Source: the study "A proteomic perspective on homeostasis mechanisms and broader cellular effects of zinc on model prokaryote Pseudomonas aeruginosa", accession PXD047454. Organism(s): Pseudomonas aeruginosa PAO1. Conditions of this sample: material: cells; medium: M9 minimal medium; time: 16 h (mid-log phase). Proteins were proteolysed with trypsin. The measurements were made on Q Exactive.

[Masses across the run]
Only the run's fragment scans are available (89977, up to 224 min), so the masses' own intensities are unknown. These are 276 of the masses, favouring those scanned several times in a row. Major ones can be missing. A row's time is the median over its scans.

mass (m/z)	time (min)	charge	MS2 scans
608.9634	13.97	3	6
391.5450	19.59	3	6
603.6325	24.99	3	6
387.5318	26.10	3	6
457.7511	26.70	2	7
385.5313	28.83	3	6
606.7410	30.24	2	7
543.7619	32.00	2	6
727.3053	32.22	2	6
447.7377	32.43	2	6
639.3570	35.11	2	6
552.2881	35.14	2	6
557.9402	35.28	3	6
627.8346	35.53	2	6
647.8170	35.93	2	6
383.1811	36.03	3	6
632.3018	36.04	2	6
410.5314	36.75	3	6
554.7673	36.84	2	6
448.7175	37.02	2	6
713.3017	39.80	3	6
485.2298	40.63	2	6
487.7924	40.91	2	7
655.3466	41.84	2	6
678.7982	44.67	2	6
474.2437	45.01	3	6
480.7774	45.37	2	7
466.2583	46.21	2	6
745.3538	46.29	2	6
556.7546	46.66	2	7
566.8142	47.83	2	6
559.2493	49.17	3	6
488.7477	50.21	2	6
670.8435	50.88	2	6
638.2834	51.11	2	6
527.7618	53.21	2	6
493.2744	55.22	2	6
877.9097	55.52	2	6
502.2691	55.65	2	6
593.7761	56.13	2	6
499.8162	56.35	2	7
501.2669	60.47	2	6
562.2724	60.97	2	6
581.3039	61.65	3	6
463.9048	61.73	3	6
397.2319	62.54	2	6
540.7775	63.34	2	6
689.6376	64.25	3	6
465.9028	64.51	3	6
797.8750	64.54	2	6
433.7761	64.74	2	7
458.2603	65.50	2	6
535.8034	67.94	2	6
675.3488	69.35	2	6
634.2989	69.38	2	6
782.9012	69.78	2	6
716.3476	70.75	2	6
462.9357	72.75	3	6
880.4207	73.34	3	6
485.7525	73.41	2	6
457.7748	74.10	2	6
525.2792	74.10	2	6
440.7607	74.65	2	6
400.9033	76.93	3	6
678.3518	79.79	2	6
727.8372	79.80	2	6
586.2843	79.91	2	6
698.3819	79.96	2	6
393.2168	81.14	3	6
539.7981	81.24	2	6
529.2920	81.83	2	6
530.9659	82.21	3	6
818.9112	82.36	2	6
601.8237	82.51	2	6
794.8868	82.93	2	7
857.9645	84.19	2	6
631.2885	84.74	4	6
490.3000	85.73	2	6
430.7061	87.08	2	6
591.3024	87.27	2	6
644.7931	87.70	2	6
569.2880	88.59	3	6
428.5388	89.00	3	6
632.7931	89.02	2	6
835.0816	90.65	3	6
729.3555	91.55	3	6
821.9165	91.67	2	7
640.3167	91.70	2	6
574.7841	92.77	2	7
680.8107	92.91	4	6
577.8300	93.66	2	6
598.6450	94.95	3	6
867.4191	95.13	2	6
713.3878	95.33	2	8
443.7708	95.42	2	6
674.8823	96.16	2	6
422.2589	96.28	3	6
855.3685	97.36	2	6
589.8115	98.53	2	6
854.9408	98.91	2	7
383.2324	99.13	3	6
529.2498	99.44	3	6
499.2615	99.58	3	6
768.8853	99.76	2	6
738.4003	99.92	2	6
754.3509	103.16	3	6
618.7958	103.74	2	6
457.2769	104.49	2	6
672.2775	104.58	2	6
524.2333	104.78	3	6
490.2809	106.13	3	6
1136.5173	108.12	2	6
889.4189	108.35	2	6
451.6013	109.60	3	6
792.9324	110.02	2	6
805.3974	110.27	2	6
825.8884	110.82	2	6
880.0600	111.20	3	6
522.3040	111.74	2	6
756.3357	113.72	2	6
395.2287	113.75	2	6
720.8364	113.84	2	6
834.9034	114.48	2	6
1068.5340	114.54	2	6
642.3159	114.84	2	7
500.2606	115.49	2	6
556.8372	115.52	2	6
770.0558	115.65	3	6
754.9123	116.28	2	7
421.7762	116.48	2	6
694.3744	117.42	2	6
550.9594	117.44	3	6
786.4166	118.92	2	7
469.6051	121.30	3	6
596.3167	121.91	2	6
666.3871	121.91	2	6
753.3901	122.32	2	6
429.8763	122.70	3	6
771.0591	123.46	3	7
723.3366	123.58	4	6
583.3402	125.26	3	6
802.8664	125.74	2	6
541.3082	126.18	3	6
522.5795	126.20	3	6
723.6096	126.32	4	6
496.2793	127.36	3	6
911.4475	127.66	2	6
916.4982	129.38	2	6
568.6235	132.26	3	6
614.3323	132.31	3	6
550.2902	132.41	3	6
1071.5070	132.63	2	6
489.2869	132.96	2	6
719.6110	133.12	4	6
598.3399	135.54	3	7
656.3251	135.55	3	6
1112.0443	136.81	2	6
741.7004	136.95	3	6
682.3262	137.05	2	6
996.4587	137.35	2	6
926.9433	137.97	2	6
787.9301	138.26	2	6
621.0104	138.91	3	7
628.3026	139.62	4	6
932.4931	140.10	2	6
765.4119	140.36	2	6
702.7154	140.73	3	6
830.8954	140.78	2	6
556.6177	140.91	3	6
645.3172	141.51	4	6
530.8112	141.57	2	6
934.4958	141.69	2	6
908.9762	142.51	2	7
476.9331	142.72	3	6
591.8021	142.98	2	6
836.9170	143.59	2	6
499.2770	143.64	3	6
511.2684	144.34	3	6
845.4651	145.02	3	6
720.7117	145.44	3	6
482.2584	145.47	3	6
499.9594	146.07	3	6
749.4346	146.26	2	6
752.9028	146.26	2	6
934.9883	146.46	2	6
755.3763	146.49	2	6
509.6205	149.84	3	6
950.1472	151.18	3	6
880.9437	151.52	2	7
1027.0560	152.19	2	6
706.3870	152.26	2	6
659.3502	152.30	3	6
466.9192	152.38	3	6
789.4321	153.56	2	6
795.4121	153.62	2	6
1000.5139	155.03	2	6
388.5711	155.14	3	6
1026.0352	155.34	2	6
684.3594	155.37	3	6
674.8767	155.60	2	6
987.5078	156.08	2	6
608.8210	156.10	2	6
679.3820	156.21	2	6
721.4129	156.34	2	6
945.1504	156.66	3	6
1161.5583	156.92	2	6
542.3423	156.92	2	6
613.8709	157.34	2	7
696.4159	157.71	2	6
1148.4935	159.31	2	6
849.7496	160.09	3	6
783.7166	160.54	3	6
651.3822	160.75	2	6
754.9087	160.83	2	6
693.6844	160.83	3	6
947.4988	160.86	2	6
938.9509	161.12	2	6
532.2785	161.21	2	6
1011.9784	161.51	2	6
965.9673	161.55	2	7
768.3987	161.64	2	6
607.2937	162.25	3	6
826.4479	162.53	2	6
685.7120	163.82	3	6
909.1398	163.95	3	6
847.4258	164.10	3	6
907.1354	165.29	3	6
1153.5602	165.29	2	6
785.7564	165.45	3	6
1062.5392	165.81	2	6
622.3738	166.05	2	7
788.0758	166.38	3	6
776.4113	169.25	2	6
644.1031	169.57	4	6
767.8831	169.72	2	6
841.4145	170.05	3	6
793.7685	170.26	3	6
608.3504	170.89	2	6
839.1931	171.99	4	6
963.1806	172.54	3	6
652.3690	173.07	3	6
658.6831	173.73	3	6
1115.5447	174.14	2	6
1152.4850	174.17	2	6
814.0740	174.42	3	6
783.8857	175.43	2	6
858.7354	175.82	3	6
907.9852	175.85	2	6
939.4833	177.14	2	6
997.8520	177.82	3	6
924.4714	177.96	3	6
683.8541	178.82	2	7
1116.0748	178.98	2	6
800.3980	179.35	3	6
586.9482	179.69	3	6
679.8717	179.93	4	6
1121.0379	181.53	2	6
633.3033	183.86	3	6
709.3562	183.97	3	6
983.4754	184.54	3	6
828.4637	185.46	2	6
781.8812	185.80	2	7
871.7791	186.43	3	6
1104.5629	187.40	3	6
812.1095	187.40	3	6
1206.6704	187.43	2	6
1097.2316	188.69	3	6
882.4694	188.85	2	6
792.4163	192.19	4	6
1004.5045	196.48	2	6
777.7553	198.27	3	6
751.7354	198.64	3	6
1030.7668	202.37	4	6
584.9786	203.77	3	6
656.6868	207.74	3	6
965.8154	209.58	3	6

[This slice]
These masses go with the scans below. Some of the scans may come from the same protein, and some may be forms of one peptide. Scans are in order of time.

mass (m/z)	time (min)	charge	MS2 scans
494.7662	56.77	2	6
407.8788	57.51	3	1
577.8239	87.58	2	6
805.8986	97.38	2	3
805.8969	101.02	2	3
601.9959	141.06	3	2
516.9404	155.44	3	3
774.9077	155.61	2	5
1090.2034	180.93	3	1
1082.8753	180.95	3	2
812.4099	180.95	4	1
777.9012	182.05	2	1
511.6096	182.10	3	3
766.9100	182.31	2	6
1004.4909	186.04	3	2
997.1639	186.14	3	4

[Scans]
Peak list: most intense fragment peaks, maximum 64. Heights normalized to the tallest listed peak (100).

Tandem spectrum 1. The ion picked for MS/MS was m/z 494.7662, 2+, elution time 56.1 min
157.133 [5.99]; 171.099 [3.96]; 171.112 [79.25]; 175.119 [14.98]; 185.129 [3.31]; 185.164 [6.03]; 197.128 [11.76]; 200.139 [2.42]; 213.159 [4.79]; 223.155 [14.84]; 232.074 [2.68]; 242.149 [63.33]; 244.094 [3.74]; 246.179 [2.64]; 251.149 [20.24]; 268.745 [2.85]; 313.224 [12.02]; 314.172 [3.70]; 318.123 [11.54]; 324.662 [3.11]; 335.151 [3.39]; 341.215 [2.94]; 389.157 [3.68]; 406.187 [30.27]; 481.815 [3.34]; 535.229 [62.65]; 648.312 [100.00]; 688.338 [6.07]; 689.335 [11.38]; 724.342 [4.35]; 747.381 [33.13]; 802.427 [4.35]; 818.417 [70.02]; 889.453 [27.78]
Top hit: VAAVLEAC(cam)R, confident
Source protein: Efflux pump membrane transporter (mexF, Q9I0Y8)
Assigned peaks: [(171.112, "b2"), (175.119, "y1"), (185.164, "int(VL-28)"), (213.159, "int(VL)"), (232.074, "int(AC(cam))"), (242.149, "b3"), (313.224, "a4"), (314.172, "int(LEA)"), (318.123, "y2-17"), (324.662, "y5(2+)"), (335.151, "y2"), (341.215, "b4"), (389.157, "y3-17"), (406.187, "y3"), (535.229, "y4"), (648.312, "y5"), (747.381, "y6"), (818.417, "y7"), (889.453, "y8")]

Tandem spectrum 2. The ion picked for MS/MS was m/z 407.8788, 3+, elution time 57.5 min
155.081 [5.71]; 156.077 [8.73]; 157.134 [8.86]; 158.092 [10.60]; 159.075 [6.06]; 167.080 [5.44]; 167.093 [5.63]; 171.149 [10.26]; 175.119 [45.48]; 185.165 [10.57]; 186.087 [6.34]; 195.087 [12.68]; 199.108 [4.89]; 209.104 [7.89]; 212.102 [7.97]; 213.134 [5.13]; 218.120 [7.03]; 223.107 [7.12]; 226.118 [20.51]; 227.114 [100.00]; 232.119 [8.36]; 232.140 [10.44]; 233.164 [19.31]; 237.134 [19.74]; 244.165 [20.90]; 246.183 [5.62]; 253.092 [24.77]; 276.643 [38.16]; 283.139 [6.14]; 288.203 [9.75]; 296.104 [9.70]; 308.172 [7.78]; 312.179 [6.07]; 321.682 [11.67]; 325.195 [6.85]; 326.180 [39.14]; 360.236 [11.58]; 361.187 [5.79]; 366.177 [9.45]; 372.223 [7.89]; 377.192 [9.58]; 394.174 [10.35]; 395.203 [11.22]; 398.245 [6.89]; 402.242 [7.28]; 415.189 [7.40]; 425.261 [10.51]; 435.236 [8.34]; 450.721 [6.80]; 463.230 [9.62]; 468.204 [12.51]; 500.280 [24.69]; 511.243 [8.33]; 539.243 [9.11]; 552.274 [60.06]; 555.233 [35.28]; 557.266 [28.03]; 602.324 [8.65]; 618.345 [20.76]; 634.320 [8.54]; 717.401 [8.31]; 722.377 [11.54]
Top hit: AANDKGLPEVHA, probable
Source protein: Efflux pump membrane transporter (mexF, Q9I0Y8)
Assigned peaks: [(209.104, "y2-18"), (227.114, "y2"), (276.643, "y5(2+)"), (308.172, "y3-18"), (326.180, "y3"), (366.177, "int(EVH)"), (415.189, "int(NDKG)"), (463.230, "int(PEVH)"), (552.274, "y5"), (557.266, "b6"), (722.377, "y7")]

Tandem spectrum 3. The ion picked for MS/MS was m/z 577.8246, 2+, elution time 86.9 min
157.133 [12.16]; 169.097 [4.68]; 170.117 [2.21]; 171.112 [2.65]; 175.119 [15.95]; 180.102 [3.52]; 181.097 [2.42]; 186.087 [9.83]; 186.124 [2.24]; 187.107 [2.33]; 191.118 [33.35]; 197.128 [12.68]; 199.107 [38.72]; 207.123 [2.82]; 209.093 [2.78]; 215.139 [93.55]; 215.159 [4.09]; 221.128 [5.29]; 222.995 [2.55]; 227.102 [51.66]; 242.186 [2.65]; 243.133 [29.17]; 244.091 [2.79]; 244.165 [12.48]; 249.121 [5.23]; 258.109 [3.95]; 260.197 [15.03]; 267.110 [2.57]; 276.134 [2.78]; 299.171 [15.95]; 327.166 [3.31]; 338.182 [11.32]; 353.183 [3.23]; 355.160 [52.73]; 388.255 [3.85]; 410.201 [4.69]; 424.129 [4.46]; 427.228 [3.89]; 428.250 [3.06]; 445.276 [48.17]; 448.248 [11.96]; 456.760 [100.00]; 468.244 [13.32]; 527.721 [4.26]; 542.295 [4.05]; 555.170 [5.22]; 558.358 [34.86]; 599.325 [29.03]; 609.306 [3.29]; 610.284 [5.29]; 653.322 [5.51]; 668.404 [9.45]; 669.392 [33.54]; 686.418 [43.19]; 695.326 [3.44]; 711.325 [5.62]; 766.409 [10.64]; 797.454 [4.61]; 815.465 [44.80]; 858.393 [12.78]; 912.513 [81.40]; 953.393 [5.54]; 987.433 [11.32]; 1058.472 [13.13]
Top hit: LEPEQIGQLK, confident
Source protein: Efflux pump membrane transporter (mexF, Q9I0Y8)
Assigned peaks: [(171.112, "int(IG)"), (186.087, "int(GQ)"), (199.107, "int(EP-28)"), (209.093, "int(EP-18)"), (215.139, "a2"), (227.102, "int(EP)"), (242.186, "y2-18"), (243.133, "b2"), (258.109, "int(EQ)"), (260.197, "y2"), (299.171, "int(QIG)"), (355.160, "int(PEQ)"), (388.255, "y3"), (427.228, "int(QIGQ)"), (428.250, "y4-17"), (445.276, "y4"), (448.248, "y8-17(2+)"), (456.760, "y8(2+)"), (468.244, "int(PEQI)"), (558.358, "y5"), (653.322, "int(PEQIGQ)"), (669.392, "y6-17"), (686.418, "y6"), (797.454, "y7-18"), (815.465, "y7"), (912.513, "y8")]

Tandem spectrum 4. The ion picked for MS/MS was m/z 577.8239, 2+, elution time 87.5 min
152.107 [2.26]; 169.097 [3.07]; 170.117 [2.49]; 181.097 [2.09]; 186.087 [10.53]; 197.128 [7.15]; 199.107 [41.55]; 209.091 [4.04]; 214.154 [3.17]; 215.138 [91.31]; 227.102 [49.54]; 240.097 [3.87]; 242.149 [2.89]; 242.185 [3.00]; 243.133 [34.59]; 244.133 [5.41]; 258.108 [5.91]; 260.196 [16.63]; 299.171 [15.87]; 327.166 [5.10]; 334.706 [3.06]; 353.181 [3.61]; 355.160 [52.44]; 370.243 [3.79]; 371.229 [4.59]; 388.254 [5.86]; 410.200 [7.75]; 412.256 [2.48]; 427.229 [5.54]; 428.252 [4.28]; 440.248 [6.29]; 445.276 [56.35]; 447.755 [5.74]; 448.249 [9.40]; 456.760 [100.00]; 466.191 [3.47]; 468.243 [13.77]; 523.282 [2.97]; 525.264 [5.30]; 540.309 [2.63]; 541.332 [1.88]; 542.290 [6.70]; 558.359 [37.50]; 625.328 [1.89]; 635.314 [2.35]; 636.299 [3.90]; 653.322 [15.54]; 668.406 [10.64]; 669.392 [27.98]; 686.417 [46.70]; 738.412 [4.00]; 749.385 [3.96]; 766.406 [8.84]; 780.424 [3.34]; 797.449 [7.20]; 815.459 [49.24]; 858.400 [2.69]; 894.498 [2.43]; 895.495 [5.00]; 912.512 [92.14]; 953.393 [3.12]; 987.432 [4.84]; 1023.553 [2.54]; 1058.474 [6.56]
Same precursor as scan 3. Recurring here: scan 3's y2, y3, y4, y5, y6, y7, y8 and y8(2+).
Top hit: LEPEQIGQLK, confident
Source protein: Efflux pump membrane transporter (mexF, Q9I0Y8)
Assigned peaks: [(186.087, "int(GQ)"), (199.107, "int(EP-28)"), (209.091, "int(EP-18)"), (214.154, "int(QI-28)"), (215.138, "a2"), (227.102, "int(EP)"), (240.097, "int(EQ-18)"), (242.149, "int(QI)"), (242.185, "y2-18"), (243.133, "b2"), (258.108, "int(EQ)"), (260.196, "y2"), (299.171, "int(QIG)"), (355.160, "int(PEQ)"), (370.243, "y3-18"), (371.229, "y3-17"), (388.254, "y3"), (412.256, "int(IGQL)"), (427.229, "int(QIGQ)"), (428.252, "y4-17"), (445.276, "y4"), (447.755, "y8-18(2+)"), (448.249, "y8-17(2+)"), (456.760, "y8(2+)"), (468.243, "int(PEQI)"), (525.264, "int(PEQIG)"), (541.332, "y5-17"), (558.359, "y5"), (653.322, "int(PEQIGQ)"), (669.392, "y6-17"), (686.417, "y6"), (749.385, "b7-18"), (797.449, "y7-18"), (815.459, "y7"), (894.498, "y8-18"), (912.512, "y8")]

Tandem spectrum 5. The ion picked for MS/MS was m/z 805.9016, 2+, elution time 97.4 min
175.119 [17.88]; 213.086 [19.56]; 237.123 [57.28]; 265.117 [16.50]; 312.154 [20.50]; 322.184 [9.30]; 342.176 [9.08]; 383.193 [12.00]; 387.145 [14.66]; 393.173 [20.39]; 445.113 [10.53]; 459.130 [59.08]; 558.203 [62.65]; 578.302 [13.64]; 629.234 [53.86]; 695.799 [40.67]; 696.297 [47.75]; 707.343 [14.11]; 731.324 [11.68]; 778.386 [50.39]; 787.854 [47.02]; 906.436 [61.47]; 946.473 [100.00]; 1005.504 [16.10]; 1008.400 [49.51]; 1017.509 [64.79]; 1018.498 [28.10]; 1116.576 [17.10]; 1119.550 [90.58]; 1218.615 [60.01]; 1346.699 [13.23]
Top hit: TYQVNVQAEQQFR, confident
Source protein: Efflux pump membrane transporter (mexF, Q9I0Y8)
Assigned peaks: [(175.119, "y1"), (237.123, "a2"), (265.117, "b2"), (322.184, "y2"), (342.176, "int(QVN)"), (393.173, "b3"), (578.302, "y4"), (707.343, "y5"), (778.386, "y6"), (906.436, "y7"), (1005.504, "y8"), (1119.550, "y9"), (1218.615, "y10")]

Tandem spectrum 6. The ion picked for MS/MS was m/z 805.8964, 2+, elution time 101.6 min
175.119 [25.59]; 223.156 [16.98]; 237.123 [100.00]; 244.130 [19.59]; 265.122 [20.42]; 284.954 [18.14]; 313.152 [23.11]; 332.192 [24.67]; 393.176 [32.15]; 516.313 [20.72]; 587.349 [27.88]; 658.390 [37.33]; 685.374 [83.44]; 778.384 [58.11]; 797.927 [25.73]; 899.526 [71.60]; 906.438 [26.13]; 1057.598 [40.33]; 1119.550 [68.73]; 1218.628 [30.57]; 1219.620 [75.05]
Same precursor as scan 5, but 4 min later. Shared peaks include that scan's b2, b3, y1, y6, y7, y9 and y10.
Top hit: TYQVNVQAEQQFR, confident
Source protein: Efflux pump membrane transporter (mexF, Q9I0Y8)
Assigned peaks: [(175.119, "y1"), (237.123, "a2"), (265.122, "b2"), (393.176, "b3"), (778.384, "y6"), (906.438, "y7"), (1119.550, "y9"), (1218.628, "y10")]

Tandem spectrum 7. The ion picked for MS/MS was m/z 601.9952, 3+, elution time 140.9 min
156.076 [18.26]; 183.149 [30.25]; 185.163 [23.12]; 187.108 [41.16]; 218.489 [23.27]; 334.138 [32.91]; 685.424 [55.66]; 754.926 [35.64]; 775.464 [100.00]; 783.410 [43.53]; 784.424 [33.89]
Top hit: VRNNLGEM(ox)VPLASFIK, possible
Source protein: Efflux pump membrane transporter (mexF, Q9I0Y8), if the peptide is right
Assigned peaks: [(775.464, "y7"), (783.410, "b7")]

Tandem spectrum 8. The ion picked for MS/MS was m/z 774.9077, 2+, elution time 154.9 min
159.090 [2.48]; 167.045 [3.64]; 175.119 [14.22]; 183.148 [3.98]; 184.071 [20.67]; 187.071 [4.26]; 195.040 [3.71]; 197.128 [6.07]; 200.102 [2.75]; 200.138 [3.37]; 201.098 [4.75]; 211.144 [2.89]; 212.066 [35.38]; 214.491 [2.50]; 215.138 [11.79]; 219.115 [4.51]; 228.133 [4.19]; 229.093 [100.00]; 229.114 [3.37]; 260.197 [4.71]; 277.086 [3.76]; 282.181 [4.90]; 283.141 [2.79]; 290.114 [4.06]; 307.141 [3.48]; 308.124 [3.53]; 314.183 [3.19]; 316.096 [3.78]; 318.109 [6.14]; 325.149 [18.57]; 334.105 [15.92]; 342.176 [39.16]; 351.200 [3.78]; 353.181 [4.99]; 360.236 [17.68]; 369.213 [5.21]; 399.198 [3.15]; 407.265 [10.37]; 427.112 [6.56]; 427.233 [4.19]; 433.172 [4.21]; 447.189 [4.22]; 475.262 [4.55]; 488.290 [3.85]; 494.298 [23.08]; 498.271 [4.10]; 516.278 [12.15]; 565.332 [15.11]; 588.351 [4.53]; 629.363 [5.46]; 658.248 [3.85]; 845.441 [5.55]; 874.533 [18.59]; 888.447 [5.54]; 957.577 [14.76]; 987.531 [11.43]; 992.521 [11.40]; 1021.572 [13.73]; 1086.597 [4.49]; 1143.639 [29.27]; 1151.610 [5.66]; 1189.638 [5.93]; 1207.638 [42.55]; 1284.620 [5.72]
Top hit: NNLGEM(ox)VPLASFIK, confident
Source protein: Efflux pump membrane transporter (mexF, Q9I0Y8)
Assigned peaks: [(183.148, "int(PL-28)"), (187.071, "int(GE)"), (197.128, "int(VP)"), (200.138, "int(NL-28)"), (201.098, "a2"), (211.144, "int(PL)"), (212.066, "b2-17"), (228.133, "int(NL)"), (229.093, "b2"), (260.197, "y2"), (277.086, "int(EM(ox))"), (282.181, "int(PLA)"), (314.183, "a3"), (316.096, "int(GEM(ox)-18)"), (325.149, "b3-17"), (334.105, "int(GEM(ox))"), (342.176, "b3"), (369.213, "int(PLAS)"), (399.198, "b4"), (407.265, "y3"), (433.172, "int(GEM(ox)V)"), (447.189, "int(LGEM(ox))"), (494.298, "y4"), (516.278, "int(PLASF)"), (565.332, "y5"), (629.363, "int(PLASFI)"), (658.248, "b6-17"), (874.533, "y8"), (957.577, "y9-64"), (1021.572, "y9"), (1143.639, "y11-64"), (1207.638, "y11")]

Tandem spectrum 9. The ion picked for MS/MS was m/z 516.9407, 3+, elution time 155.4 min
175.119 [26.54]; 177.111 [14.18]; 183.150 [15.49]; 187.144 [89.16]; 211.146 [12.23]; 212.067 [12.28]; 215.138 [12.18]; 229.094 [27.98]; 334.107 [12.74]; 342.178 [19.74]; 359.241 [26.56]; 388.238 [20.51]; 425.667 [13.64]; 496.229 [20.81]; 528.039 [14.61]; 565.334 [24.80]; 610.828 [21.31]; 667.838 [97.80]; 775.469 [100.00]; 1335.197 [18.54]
The same neutral mass as scan 8, at another charge. Recurring here: scan 8's b2, b3 and y5.
Top hit: NNLGEM(ox)VPLASFIK, probable
Source protein: Efflux pump membrane transporter (mexF, Q9I0Y8)
Assigned peaks: [(212.067, "b2-17"), (229.094, "b2"), (334.107, "int(GEM(ox))"), (342.178, "b3"), (388.238, "y7(2+)"), (565.334, "y5"), (775.469, "y7")]

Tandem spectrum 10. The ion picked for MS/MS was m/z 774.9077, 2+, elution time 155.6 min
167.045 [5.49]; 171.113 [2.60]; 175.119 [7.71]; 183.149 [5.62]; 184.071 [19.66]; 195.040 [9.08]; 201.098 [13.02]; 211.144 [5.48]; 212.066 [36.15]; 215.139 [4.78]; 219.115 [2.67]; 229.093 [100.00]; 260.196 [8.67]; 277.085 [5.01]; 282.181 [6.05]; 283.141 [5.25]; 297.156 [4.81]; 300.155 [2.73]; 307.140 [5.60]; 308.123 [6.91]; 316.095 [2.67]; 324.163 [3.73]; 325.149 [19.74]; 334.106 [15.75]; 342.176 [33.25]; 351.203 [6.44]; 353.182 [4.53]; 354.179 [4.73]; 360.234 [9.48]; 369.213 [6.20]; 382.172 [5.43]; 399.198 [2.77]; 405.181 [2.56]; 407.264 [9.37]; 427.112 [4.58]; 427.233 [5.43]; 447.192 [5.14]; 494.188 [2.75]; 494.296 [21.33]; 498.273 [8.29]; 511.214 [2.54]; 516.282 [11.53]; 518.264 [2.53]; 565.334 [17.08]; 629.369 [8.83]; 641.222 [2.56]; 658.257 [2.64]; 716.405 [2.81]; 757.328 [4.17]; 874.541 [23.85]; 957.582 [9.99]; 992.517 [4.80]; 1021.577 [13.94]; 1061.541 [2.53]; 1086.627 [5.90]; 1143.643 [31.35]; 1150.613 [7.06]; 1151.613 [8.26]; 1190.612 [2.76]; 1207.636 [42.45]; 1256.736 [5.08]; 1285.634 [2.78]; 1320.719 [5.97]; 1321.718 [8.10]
Same precursor as scan 8. The peaks in common include that scan's b4, y2, y3, y4, y5, y8, y9 and y11.
Top hit: NNLGEM(ox)VPLASFIK, confident
Source protein: Efflux pump membrane transporter (mexF, Q9I0Y8)
Assigned peaks: [(171.113, "int(LG)"), (183.149, "int(PL-28)"), (201.098, "a2"), (211.144, "int(PL)"), (212.066, "b2-17"), (229.093, "b2"), (260.196, "y2"), (277.085, "int(EM(ox))"), (282.181, "int(PLA)"), (300.155, "int(LGE)"), (316.095, "int(GEM(ox)-18)"), (324.163, "b3-18"), (325.149, "b3-17"), (334.106, "int(GEM(ox))"), (342.176, "b3"), (369.213, "int(PLAS)"), (382.172, "b4-17"), (399.198, "b4"), (407.264, "y3"), (447.192, "int(LGEM(ox))"), (494.296, "y4"), (511.214, "b5-17"), (516.282, "int(PLASF)"), (565.334, "y5"), (629.369, "int(PLASFI)"), (874.541, "y8"), (1021.577, "y9"), (1143.643, "y11-64"), (1150.613, "y10"), (1151.613, "y10 iso1"), (1190.612, "y11-17"), (1207.636, "y11"), (1320.719, "y12"), (1321.718, "y12 iso1")]

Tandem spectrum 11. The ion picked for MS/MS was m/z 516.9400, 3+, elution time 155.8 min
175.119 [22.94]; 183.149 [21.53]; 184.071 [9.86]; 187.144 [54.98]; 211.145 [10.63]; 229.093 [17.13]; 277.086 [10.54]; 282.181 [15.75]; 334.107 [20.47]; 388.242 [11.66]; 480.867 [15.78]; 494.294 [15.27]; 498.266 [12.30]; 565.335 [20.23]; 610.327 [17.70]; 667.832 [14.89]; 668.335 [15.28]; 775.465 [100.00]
Same precursor as scan 9 and at about the same time. The peaks in common include scan 9's b2, y5, y7 and y7(2+).
Top hit: NNLGEM(ox)VPLASFIK, probable
Source protein: Efflux pump membrane transporter (mexF, Q9I0Y8)
Assigned peaks: [(183.149, "int(PL-28)"), (211.145, "int(PL)"), (229.093, "b2"), (277.086, "int(EM(ox))"), (282.181, "int(PLA)"), (334.107, "int(GEM(ox))"), (388.242, "y7(2+)"), (494.294, "y4"), (565.335, "y5"), (775.465, "y7")]

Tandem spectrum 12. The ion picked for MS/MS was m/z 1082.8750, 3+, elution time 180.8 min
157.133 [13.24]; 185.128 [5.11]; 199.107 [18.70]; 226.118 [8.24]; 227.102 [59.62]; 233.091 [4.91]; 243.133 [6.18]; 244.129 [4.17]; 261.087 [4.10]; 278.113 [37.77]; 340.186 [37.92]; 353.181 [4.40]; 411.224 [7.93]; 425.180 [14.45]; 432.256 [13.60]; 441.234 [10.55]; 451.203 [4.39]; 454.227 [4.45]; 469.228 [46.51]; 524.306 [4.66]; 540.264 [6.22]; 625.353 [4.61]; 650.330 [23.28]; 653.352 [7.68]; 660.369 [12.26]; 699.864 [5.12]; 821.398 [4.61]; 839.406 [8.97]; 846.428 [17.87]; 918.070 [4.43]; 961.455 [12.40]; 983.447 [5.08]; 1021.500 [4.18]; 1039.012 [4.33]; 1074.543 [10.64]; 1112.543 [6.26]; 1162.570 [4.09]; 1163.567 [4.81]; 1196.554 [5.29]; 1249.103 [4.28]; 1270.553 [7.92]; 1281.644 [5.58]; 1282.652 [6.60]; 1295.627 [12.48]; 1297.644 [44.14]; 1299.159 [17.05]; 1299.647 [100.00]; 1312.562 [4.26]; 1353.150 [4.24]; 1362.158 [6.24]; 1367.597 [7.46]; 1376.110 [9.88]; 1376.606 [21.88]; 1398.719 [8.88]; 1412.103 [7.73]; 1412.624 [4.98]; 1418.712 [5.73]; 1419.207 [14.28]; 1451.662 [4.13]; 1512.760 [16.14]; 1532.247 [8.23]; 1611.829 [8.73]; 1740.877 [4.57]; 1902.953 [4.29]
Top hit: ALPELEPSSVFSSYQVNVPQIDADIDREK, confident
Source protein: Efflux pump membrane transporter (mexF, Q9I0Y8)
Assigned peaks: [(157.133, "a2"), (185.128, "b2"), (199.107, "int(PE-28)"), (226.118, "int(PQ)"), (227.102, "int(PE)"), (243.133, "int(EL)"), (340.186, "int(LPE)"), (411.224, "b4"), (432.256, "y3"), (454.227, "int(PQID)"), (469.228, "int(PELE)"), (524.306, "b5"), (625.353, "a6"), (650.330, "y11(2+)"), (653.352, "b6"), (660.369, "y5"), (699.864, "y12(2+)"), (846.428, "y7"), (961.455, "y8"), (1021.500, "y27(3+)"), (1039.012, "y18(2+)"), (1074.543, "y9"), (1112.543, "y19(2+)"), (1249.103, "y22(2+)"), (1281.644, "y11-18"), (1282.652, "y11-18 iso1"), (1297.644, "y23(2+)"), (1299.647, "y11"), (1353.150, "y24-18(2+)"), (1362.158, "y24(2+)"), (1398.719, "y12"), (1418.712, "y25(2+)"), (1419.207, "y25(2+) iso1"), (1512.760, "y13"), (1611.829, "y14"), (1902.953, "y16")]

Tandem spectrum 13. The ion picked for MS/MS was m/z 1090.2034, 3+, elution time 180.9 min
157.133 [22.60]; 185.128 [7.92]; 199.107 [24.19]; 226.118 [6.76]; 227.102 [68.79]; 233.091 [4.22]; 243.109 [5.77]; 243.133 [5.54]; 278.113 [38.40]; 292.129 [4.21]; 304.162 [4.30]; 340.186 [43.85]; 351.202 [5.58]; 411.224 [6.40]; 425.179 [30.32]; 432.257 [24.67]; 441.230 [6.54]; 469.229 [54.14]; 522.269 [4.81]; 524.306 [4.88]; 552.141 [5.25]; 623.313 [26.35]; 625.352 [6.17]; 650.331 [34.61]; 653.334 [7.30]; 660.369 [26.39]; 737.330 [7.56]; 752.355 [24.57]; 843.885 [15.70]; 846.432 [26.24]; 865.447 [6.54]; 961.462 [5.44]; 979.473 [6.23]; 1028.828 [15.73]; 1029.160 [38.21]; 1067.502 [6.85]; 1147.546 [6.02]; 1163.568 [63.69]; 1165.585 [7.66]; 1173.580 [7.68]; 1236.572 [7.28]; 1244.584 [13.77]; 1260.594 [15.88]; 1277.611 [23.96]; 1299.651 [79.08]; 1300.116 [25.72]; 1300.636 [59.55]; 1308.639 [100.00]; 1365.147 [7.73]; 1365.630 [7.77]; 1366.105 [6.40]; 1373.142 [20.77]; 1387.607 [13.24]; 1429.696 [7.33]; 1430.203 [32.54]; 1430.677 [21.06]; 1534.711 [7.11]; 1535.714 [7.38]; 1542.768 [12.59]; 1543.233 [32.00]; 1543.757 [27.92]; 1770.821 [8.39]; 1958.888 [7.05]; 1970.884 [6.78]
Top hit: ALPELEPSSVFSSYQVNVPQIDADIDREK plus a sodium ion in place of a proton (+21.982 Da), site not determined, possible
Source protein: Efflux pump membrane transporter (mexF, Q9I0Y8), if the peptide is right
Assigned peaks: [(157.133, "a2"), (185.128, "b2"), (340.186, "int(LPE)"), (411.224, "b4"), (432.257, "y3"), (524.306, "b5"), (650.331, "y11(2+)"), (660.369, "y5"), (846.432, "y7"), (961.462, "y8"), (1028.828, "y27(3+)"), (1029.160, "y27(3+) iso1"), (1299.651, "y11"), (1373.142, "y24(2+)"), (1429.696, "y25(2+)")]

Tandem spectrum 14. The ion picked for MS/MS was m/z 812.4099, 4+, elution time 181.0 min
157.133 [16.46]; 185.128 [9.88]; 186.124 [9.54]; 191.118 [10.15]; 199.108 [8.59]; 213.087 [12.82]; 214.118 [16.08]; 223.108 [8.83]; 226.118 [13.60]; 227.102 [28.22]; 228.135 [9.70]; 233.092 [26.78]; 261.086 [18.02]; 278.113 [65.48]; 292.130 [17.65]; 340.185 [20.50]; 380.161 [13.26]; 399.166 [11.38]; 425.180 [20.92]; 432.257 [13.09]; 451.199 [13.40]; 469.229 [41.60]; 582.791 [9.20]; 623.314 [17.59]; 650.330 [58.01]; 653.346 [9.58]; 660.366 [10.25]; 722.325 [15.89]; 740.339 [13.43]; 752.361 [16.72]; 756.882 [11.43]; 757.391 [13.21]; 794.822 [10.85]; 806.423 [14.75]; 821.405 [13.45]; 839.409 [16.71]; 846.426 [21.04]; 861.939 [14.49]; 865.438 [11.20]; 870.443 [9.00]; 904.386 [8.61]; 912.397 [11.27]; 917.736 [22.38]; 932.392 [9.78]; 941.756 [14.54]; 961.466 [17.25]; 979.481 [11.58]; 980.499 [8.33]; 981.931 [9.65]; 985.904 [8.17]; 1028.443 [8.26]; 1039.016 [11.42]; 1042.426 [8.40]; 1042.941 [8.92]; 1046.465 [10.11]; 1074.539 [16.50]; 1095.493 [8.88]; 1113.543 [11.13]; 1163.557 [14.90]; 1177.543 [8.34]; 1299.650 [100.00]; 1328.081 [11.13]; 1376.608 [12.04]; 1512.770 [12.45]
The same neutral mass as scan 12, in a different charge state and at about the same time. Shared peaks include scan 12's y5, y7, y8, y9, y11, y11(2+), y13 and y18(2+).
Top hit: ALPELEPSSVFSSYQVNVPQIDADIDREK, probable
Source protein: Efflux pump membrane transporter (mexF, Q9I0Y8)
Assigned peaks: [(157.133, "a2"), (185.128, "b2"), (340.185, "int(LPE)"), (432.257, "y3"), (469.229, "int(PELE)"), (650.330, "y11(2+)"), (653.346, "b6"), (660.366, "y5"), (756.882, "y13(2+)"), (757.391, "y6-18"), (806.423, "y14(2+)"), (846.426, "y7"), (861.939, "y15-17(2+)"), (865.438, "y23(3+)"), (870.443, "y15(2+)"), (961.466, "y8"), (1039.016, "y18(2+)"), (1074.539, "y9"), (1299.650, "y11"), (1512.770, "y13")]

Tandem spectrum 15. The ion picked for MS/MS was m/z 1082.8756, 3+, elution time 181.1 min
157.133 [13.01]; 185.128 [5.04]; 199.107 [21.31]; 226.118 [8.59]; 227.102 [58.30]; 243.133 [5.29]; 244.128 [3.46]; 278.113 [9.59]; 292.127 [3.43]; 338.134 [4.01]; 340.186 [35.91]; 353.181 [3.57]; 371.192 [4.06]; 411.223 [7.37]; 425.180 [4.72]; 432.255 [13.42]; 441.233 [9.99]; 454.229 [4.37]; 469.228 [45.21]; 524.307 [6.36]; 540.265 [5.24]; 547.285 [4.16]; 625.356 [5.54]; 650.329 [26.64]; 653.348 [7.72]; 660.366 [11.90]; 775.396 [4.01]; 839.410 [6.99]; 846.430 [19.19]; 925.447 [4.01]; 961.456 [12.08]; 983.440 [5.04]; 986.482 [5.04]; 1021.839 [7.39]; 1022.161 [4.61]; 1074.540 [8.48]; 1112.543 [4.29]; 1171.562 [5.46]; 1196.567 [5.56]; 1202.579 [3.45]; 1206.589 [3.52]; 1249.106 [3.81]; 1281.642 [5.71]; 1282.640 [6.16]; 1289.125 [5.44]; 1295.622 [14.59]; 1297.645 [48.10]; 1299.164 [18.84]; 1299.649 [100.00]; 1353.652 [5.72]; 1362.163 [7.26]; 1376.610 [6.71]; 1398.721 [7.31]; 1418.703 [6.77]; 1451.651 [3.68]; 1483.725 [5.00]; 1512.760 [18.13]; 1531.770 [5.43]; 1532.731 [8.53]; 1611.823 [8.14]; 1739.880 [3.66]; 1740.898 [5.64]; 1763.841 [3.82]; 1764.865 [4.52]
The same precursor as scan 12 and at about the same time. Shared peaks include scan 12's y12, y13, y14, y19(2+), y22(2+), y23(2+), y24(2+) and y25(2+).
Top hit: ALPELEPSSVFSSYQVNVPQIDADIDREK, confident
Source protein: Efflux pump membrane transporter (mexF, Q9I0Y8)
Assigned peaks: [(157.133, "a2"), (185.128, "b2"), (199.107, "int(PE-28)"), (226.118, "int(PQ)"), (227.102, "int(PE)"), (243.133, "int(EL)"), (292.127, "int(YQ)"), (338.134, "int(SSY)"), (340.186, "int(LPE)"), (371.192, "int(PSSV)"), (411.223, "b4"), (432.255, "y3"), (454.229, "int(PQID)"), (469.228, "int(PELE)"), (524.307, "b5"), (547.285, "y4"), (625.356, "a6"), (650.329, "y11(2+)"), (653.348, "b6"), (660.366, "y5"), (775.396, "y6"), (846.430, "y7"), (961.456, "y8"), (986.482, "y17-18(2+)"), (1074.540, "y9"), (1112.543, "y19(2+)"), (1249.106, "y22(2+)"), (1281.642, "y11-18"), (1282.640, "y11-18 iso1"), (1289.125, "y23-17(2+)"), (1297.645, "y23(2+)"), (1299.649, "y11"), (1353.652, "y24-17(2+)"), (1362.163, "y24(2+)"), (1398.721, "y12"), (1418.703, "y25(2+)"), (1512.760, "y13"), (1611.823, "y14"), (1739.880, "y15"), (1740.898, "y15 iso1")]

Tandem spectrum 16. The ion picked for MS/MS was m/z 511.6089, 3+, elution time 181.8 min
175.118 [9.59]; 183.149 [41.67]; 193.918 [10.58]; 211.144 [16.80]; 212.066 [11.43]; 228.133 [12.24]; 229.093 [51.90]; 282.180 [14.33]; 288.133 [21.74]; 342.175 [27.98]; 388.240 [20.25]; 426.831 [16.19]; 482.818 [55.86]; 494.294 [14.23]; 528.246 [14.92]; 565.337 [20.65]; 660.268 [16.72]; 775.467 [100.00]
Against scan 11, the neutral mass is about 15.99 Da lighter. The peaks in common include that scan's b2, y4, y5, y7 and y7(2+).
Top hit: NNLGEMVPLASFIK, probable
Source protein: Efflux pump membrane transporter (mexF, Q9I0Y8)
Assigned peaks: [(183.149, "int(PL-28)"), (211.144, "int(PL)"), (212.066, "b2-17"), (228.133, "int(NL)"), (229.093, "b2"), (282.180, "int(PLA)"), (342.175, "b3"), (388.240, "y7(2+)"), (494.294, "y4"), (528.246, "b5"), (565.337, "y5"), (775.467, "y7")]

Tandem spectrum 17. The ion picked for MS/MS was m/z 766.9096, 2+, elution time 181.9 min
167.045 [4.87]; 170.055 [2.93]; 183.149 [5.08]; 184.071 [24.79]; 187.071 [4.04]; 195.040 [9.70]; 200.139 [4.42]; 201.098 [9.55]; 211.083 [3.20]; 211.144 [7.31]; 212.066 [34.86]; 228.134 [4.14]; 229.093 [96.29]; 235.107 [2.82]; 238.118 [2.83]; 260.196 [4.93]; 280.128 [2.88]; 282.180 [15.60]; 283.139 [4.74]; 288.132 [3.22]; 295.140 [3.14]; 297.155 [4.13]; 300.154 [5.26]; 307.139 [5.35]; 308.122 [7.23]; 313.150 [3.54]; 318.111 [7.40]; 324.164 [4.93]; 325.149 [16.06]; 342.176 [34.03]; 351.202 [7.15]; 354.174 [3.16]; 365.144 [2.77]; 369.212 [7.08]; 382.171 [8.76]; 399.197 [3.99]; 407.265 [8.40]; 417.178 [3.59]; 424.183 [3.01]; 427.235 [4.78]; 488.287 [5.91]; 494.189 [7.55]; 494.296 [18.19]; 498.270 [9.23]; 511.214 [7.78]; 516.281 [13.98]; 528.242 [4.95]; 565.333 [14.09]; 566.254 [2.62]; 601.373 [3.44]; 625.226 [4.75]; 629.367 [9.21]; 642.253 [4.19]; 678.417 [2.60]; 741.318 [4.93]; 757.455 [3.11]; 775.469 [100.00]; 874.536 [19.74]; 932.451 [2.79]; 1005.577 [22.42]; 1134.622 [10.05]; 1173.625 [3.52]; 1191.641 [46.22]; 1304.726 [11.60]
Same neutral mass as scan 16, in a different charge state and at about the same time. The peaks in common include scan 16's b2, b3, b5, y4, y5 and y7.
Top hit: NNLGEMVPLASFIK, confident
Source protein: Efflux pump membrane transporter (mexF, Q9I0Y8)
Assigned peaks: [(183.149, "int(PL-28)"), (187.071, "int(GE)"), (200.139, "int(NL-28)"), (201.098, "a2"), (211.083, "b2-18"), (211.144, "int(PL)"), (212.066, "b2-17"), (228.134, "int(NL)"), (229.093, "b2"), (235.107, "int(SF)"), (260.196, "y2"), (282.180, "int(PLA)"), (300.154, "int(LGE)"), (318.111, "int(GEM)"), (324.164, "b3-18"), (325.149, "b3-17"), (342.176, "b3"), (369.212, "int(PLAS)"), (382.171, "b4-17"), (399.197, "b4"), (407.265, "y3"), (417.178, "int(GEMV)"), (494.296, "y4"), (511.214, "b5-17"), (516.281, "int(PLASF)"), (528.242, "b5"), (565.333, "y5"), (629.367, "int(PLASFI)"), (642.253, "b6-17"), (678.417, "y6"), (741.318, "b7-17"), (757.455, "y7-18"), (775.469, "y7"), (874.536, "y8"), (1005.577, "y9"), (1134.622, "y10"), (1173.625, "y11-18"), (1191.641, "y11"), (1304.726, "y12")]

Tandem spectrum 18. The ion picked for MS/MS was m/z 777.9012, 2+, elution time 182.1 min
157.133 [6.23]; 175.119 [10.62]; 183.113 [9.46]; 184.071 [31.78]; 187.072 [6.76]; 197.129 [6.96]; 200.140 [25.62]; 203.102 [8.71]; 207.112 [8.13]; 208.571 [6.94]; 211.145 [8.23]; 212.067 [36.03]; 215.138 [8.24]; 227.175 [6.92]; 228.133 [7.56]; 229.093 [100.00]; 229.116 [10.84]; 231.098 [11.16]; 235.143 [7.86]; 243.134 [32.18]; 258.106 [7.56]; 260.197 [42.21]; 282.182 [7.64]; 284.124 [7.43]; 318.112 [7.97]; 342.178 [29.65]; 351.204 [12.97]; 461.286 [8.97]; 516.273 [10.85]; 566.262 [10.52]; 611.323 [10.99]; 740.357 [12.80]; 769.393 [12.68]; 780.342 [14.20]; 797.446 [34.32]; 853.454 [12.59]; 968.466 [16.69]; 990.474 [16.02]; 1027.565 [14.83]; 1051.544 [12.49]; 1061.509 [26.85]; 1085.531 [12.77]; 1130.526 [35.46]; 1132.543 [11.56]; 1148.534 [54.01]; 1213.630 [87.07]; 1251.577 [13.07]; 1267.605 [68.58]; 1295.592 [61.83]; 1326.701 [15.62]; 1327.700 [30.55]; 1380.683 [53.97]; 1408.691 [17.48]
Against scan 17, this peptide measures about 21.98 Da heavier. Shared peaks include scan 17's b2, b3 and y2. Moved by the same mass: scan 17's y11 to 1213.630, y12 to 1326.701.
Top hit: NNLGEMVPLASFIK and a sodium ion in place of a proton (+21.982 Da), position not fixed by the fragments, probable
Source protein: Efflux pump membrane transporter (mexF, Q9I0Y8)
Assigned peaks: [(197.129, "int(VP)"), (200.140, "int(NL-28)"), (211.145, "int(PL)"), (212.067, "b2-17"), (228.133, "int(NL)"), (229.093, "b2"), (260.197, "y2"), (282.182, "int(PLA)"), (342.178, "b3"), (769.393, "precursor-17(2+)"), (780.342, "b7"), (990.474, "b9"), (1061.509, "b10"), (1130.526, "b11-18"), (1148.534, "b11"), (1213.630, "y11"), (1267.605, "a12"), (1295.592, "b12"), (1326.701, "y12"), (1408.691, "b13")]

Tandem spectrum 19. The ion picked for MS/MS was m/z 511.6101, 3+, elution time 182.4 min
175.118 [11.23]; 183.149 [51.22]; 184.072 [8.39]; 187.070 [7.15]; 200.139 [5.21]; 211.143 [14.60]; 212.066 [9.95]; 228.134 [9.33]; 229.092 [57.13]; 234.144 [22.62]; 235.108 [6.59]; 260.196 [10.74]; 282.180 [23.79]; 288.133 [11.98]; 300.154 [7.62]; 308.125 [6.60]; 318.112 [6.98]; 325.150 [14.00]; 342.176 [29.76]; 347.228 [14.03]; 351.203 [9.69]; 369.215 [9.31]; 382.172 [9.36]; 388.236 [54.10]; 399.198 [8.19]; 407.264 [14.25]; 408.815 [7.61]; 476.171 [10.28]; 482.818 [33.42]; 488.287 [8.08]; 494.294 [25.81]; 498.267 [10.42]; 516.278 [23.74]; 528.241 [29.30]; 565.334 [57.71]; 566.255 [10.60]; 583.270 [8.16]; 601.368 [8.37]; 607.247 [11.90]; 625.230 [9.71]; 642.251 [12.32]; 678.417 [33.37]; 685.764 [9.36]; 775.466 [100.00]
Same precursor as scan 16. The peaks in common include that scan's b2, b3, b5, y4, y5, y7 and y7(2+).
Top hit: NNLGEMVPLASFIK, confident
Source protein: Efflux pump membrane transporter (mexF, Q9I0Y8)
Assigned peaks: [(183.149, "int(PL-28)"), (187.070, "int(GE)"), (200.139, "int(NL-28)"), (211.143, "int(PL)"), (212.066, "b2-17"), (228.134, "int(NL)"), (229.092, "b2"), (235.108, "int(SF)"), (260.196, "y2"), (282.180, "int(PLA)"), (300.154, "int(LGE)"), (318.112, "int(GEM)"), (325.150, "b3-17"), (342.176, "b3"), (369.215, "int(PLAS)"), (382.172, "b4-17"), (388.236, "y7(2+)"), (399.198, "b4"), (407.264, "y3"), (494.294, "y4"), (516.278, "int(PLASF)"), (528.241, "b5"), (565.334, "y5"), (642.251, "b6-17"), (678.417, "y6"), (775.466, "y7")]

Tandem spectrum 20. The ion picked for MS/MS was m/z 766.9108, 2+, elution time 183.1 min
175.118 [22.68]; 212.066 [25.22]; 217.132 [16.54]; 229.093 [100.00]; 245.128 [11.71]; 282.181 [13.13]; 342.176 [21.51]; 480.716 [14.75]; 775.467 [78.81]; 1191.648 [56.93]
Same neutral mass as scan 19, at another charge. Shared peaks include that scan's b2, b3 and y7.
Top hit: NNLGEMVPLASFIK, possible
Source protein: Efflux pump membrane transporter (mexF, Q9I0Y8), if the peptide is right
Assigned peaks: [(212.066, "b2-17"), (229.093, "b2"), (282.181, "int(PLA)"), (342.176, "b3"), (775.467, "y7"), (1191.648, "y11")]

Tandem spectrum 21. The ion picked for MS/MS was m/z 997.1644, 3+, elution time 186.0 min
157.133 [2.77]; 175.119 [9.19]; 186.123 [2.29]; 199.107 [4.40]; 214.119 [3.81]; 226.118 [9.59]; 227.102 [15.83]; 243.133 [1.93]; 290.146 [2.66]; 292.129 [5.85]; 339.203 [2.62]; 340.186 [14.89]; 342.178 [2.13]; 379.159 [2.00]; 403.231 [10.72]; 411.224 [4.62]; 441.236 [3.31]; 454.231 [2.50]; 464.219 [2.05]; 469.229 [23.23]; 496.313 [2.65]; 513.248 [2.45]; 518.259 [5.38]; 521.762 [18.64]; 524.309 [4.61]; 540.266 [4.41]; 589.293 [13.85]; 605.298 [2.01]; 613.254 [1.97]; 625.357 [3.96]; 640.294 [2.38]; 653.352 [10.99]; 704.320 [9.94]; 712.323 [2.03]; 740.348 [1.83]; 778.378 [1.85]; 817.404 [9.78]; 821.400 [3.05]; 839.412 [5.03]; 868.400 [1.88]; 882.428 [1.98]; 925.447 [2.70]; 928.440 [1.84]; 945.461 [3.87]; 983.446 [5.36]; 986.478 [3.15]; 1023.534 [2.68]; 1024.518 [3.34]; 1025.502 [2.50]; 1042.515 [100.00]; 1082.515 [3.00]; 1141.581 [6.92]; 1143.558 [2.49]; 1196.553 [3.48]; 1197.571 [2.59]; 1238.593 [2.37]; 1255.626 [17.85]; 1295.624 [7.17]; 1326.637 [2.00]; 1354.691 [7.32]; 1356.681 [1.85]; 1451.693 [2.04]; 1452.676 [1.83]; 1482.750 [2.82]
Against scan 12, the neutral mass is about 257.13 Da lighter. Recurring here: scan 12's b4, b5 and b6. Shifted by that mass: that scan's y3 to 175.119 (y1 here), y5 to 403.231 (y3 here), y7 to 589.293 (y5 here), y8 to 704.320 (y6 here), y9 to 817.404 (y7 here).
Top hit: ALPELEPSSVFSSYQVNVPQIDADIDR, confident
Source protein: Efflux pump membrane transporter (mexF, Q9I0Y8)
Assigned peaks: [(157.133, "a2"), (175.119, "y1"), (186.123, "int(VN-28)"), (199.107, "int(PE-28)"), (214.119, "int(VN)"), (226.118, "int(PQ)"), (227.102, "int(PE)"), (243.133, "int(EL)"), (290.146, "y2"), (292.129, "int(YQ)"), (339.203, "int(PQI)"), (340.186, "int(LPE)"), (342.178, "int(QVN)"), (379.159, "int(SYQ)"), (403.231, "y3"), (411.224, "b4"), (454.231, "int(PQID)"), (469.229, "int(PELE)"), (496.313, "a5"), (513.248, "y9-17(2+)"), (518.259, "y4"), (521.762, "y9(2+)"), (524.309, "b5"), (589.293, "y5"), (625.357, "a6"), (640.294, "int(PQIDAD)"), (653.352, "b6"), (704.320, "y6"), (817.404, "y7"), (928.440, "y8-17"), (945.461, "y8"), (1023.534, "b10"), (1042.515, "y9"), (1141.581, "y10"), (1238.593, "y11-17"), (1255.626, "y11"), (1354.691, "y12"), (1482.750, "y13")]

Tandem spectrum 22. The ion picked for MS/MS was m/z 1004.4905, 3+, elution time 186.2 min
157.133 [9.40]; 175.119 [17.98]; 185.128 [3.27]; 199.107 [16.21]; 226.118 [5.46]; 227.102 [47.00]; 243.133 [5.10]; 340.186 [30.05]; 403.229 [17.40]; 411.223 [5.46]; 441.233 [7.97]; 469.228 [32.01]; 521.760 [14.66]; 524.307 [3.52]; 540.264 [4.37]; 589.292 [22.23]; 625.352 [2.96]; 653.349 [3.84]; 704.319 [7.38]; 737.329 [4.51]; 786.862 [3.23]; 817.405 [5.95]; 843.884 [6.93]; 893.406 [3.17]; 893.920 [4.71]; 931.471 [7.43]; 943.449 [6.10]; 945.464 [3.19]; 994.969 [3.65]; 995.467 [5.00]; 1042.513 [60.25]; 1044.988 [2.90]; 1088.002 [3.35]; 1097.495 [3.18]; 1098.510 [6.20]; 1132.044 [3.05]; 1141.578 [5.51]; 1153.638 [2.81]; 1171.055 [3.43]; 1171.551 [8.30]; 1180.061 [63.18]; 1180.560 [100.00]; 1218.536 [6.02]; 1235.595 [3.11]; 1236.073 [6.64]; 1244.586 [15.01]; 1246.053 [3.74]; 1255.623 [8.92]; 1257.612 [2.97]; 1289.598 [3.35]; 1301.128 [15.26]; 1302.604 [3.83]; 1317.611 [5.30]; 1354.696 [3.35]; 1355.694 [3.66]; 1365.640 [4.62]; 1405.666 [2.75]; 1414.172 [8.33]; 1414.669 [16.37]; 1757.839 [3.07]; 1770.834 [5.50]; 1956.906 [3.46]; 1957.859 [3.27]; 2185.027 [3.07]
Top hit: no confident match

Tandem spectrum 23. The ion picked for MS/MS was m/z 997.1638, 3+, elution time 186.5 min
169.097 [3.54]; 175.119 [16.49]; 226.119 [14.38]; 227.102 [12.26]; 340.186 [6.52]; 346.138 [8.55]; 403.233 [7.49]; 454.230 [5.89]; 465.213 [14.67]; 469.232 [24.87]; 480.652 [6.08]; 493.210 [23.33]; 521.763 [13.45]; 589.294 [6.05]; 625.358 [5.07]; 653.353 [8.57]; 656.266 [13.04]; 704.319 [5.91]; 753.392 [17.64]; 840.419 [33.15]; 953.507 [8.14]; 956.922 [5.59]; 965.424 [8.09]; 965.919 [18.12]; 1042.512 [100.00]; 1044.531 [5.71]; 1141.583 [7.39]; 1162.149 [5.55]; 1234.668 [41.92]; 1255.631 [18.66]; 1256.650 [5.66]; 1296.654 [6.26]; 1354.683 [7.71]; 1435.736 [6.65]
The same precursor as scan 21. Shared peaks include scan 21's y3, y5, y6, y9, y9(2+), y10, y11 and y12.
Top hit: ALPELEPSSVFSSYQVNVPQIDADIDR, probable
Source protein: Efflux pump membrane transporter (mexF, Q9I0Y8)
Assigned peaks: [(175.119, "y1"), (340.186, "int(LPE)"), (403.233, "y3"), (454.230, "int(PQID)"), (469.232, "int(PELE)"), (521.763, "y9(2+)"), (589.294, "y5"), (625.358, "a6"), (653.353, "b6"), (704.319, "y6"), (1042.512, "y9"), (1141.583, "y10"), (1255.631, "y11"), (1354.683, "y12")]

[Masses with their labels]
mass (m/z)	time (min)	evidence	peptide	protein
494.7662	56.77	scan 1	VAAVLEAC(cam)R	mexF
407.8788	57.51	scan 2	AANDKGLPEVHA	mexF
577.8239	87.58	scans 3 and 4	LEPEQIGQLK	mexF
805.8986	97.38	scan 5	TYQVNVQAEQQFR	mexF
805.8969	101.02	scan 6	TYQVNVQAEQQFR	mexF
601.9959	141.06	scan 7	VRNNLGEM(ox)VPLASFIK (uncertain)	mexF, if the peptide is right
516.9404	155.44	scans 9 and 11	NNLGEM(ox)VPLASFIK	mexF
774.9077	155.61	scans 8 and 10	NNLGEM(ox)VPLASFIK	mexF
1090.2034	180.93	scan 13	ALPELEPSSVFSSYQVNVPQIDADIDREK and a sodium ion in place of a proton (+21.982 Da), position not fixed by the fragments (only a guess)	mexF, if the peptide is right
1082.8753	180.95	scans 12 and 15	ALPELEPSSVFSSYQVNVPQIDADIDREK	mexF
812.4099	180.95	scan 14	ALPELEPSSVFSSYQVNVPQIDADIDREK	mexF
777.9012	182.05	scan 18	NNLGEMVPLASFIK plus a sodium ion in place of a proton (+21.982 Da), site not determined	mexF
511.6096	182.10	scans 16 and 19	NNLGEMVPLASFIK	mexF
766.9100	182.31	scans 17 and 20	NNLGEMVPLASFIK	mexF
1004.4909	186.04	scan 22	unlabelled	-
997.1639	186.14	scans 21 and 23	ALPELEPSSVFSSYQVNVPQIDADIDR	mexF

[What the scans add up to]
- Scans 1, 2, 3, 4, 5, 6, 8, 9, 10, 11, 12, 14, 15, 16, 17, 18, 19, 21 and 23: 7 peptides of Efflux pump membrane transporter (mexF, Q9I0Y8). These scans cover residues 717-745, 778-800, 803-816, 971-979 and 1051-1062 of its 1062 residues. Scans 7, 13 and 20 may belong here too.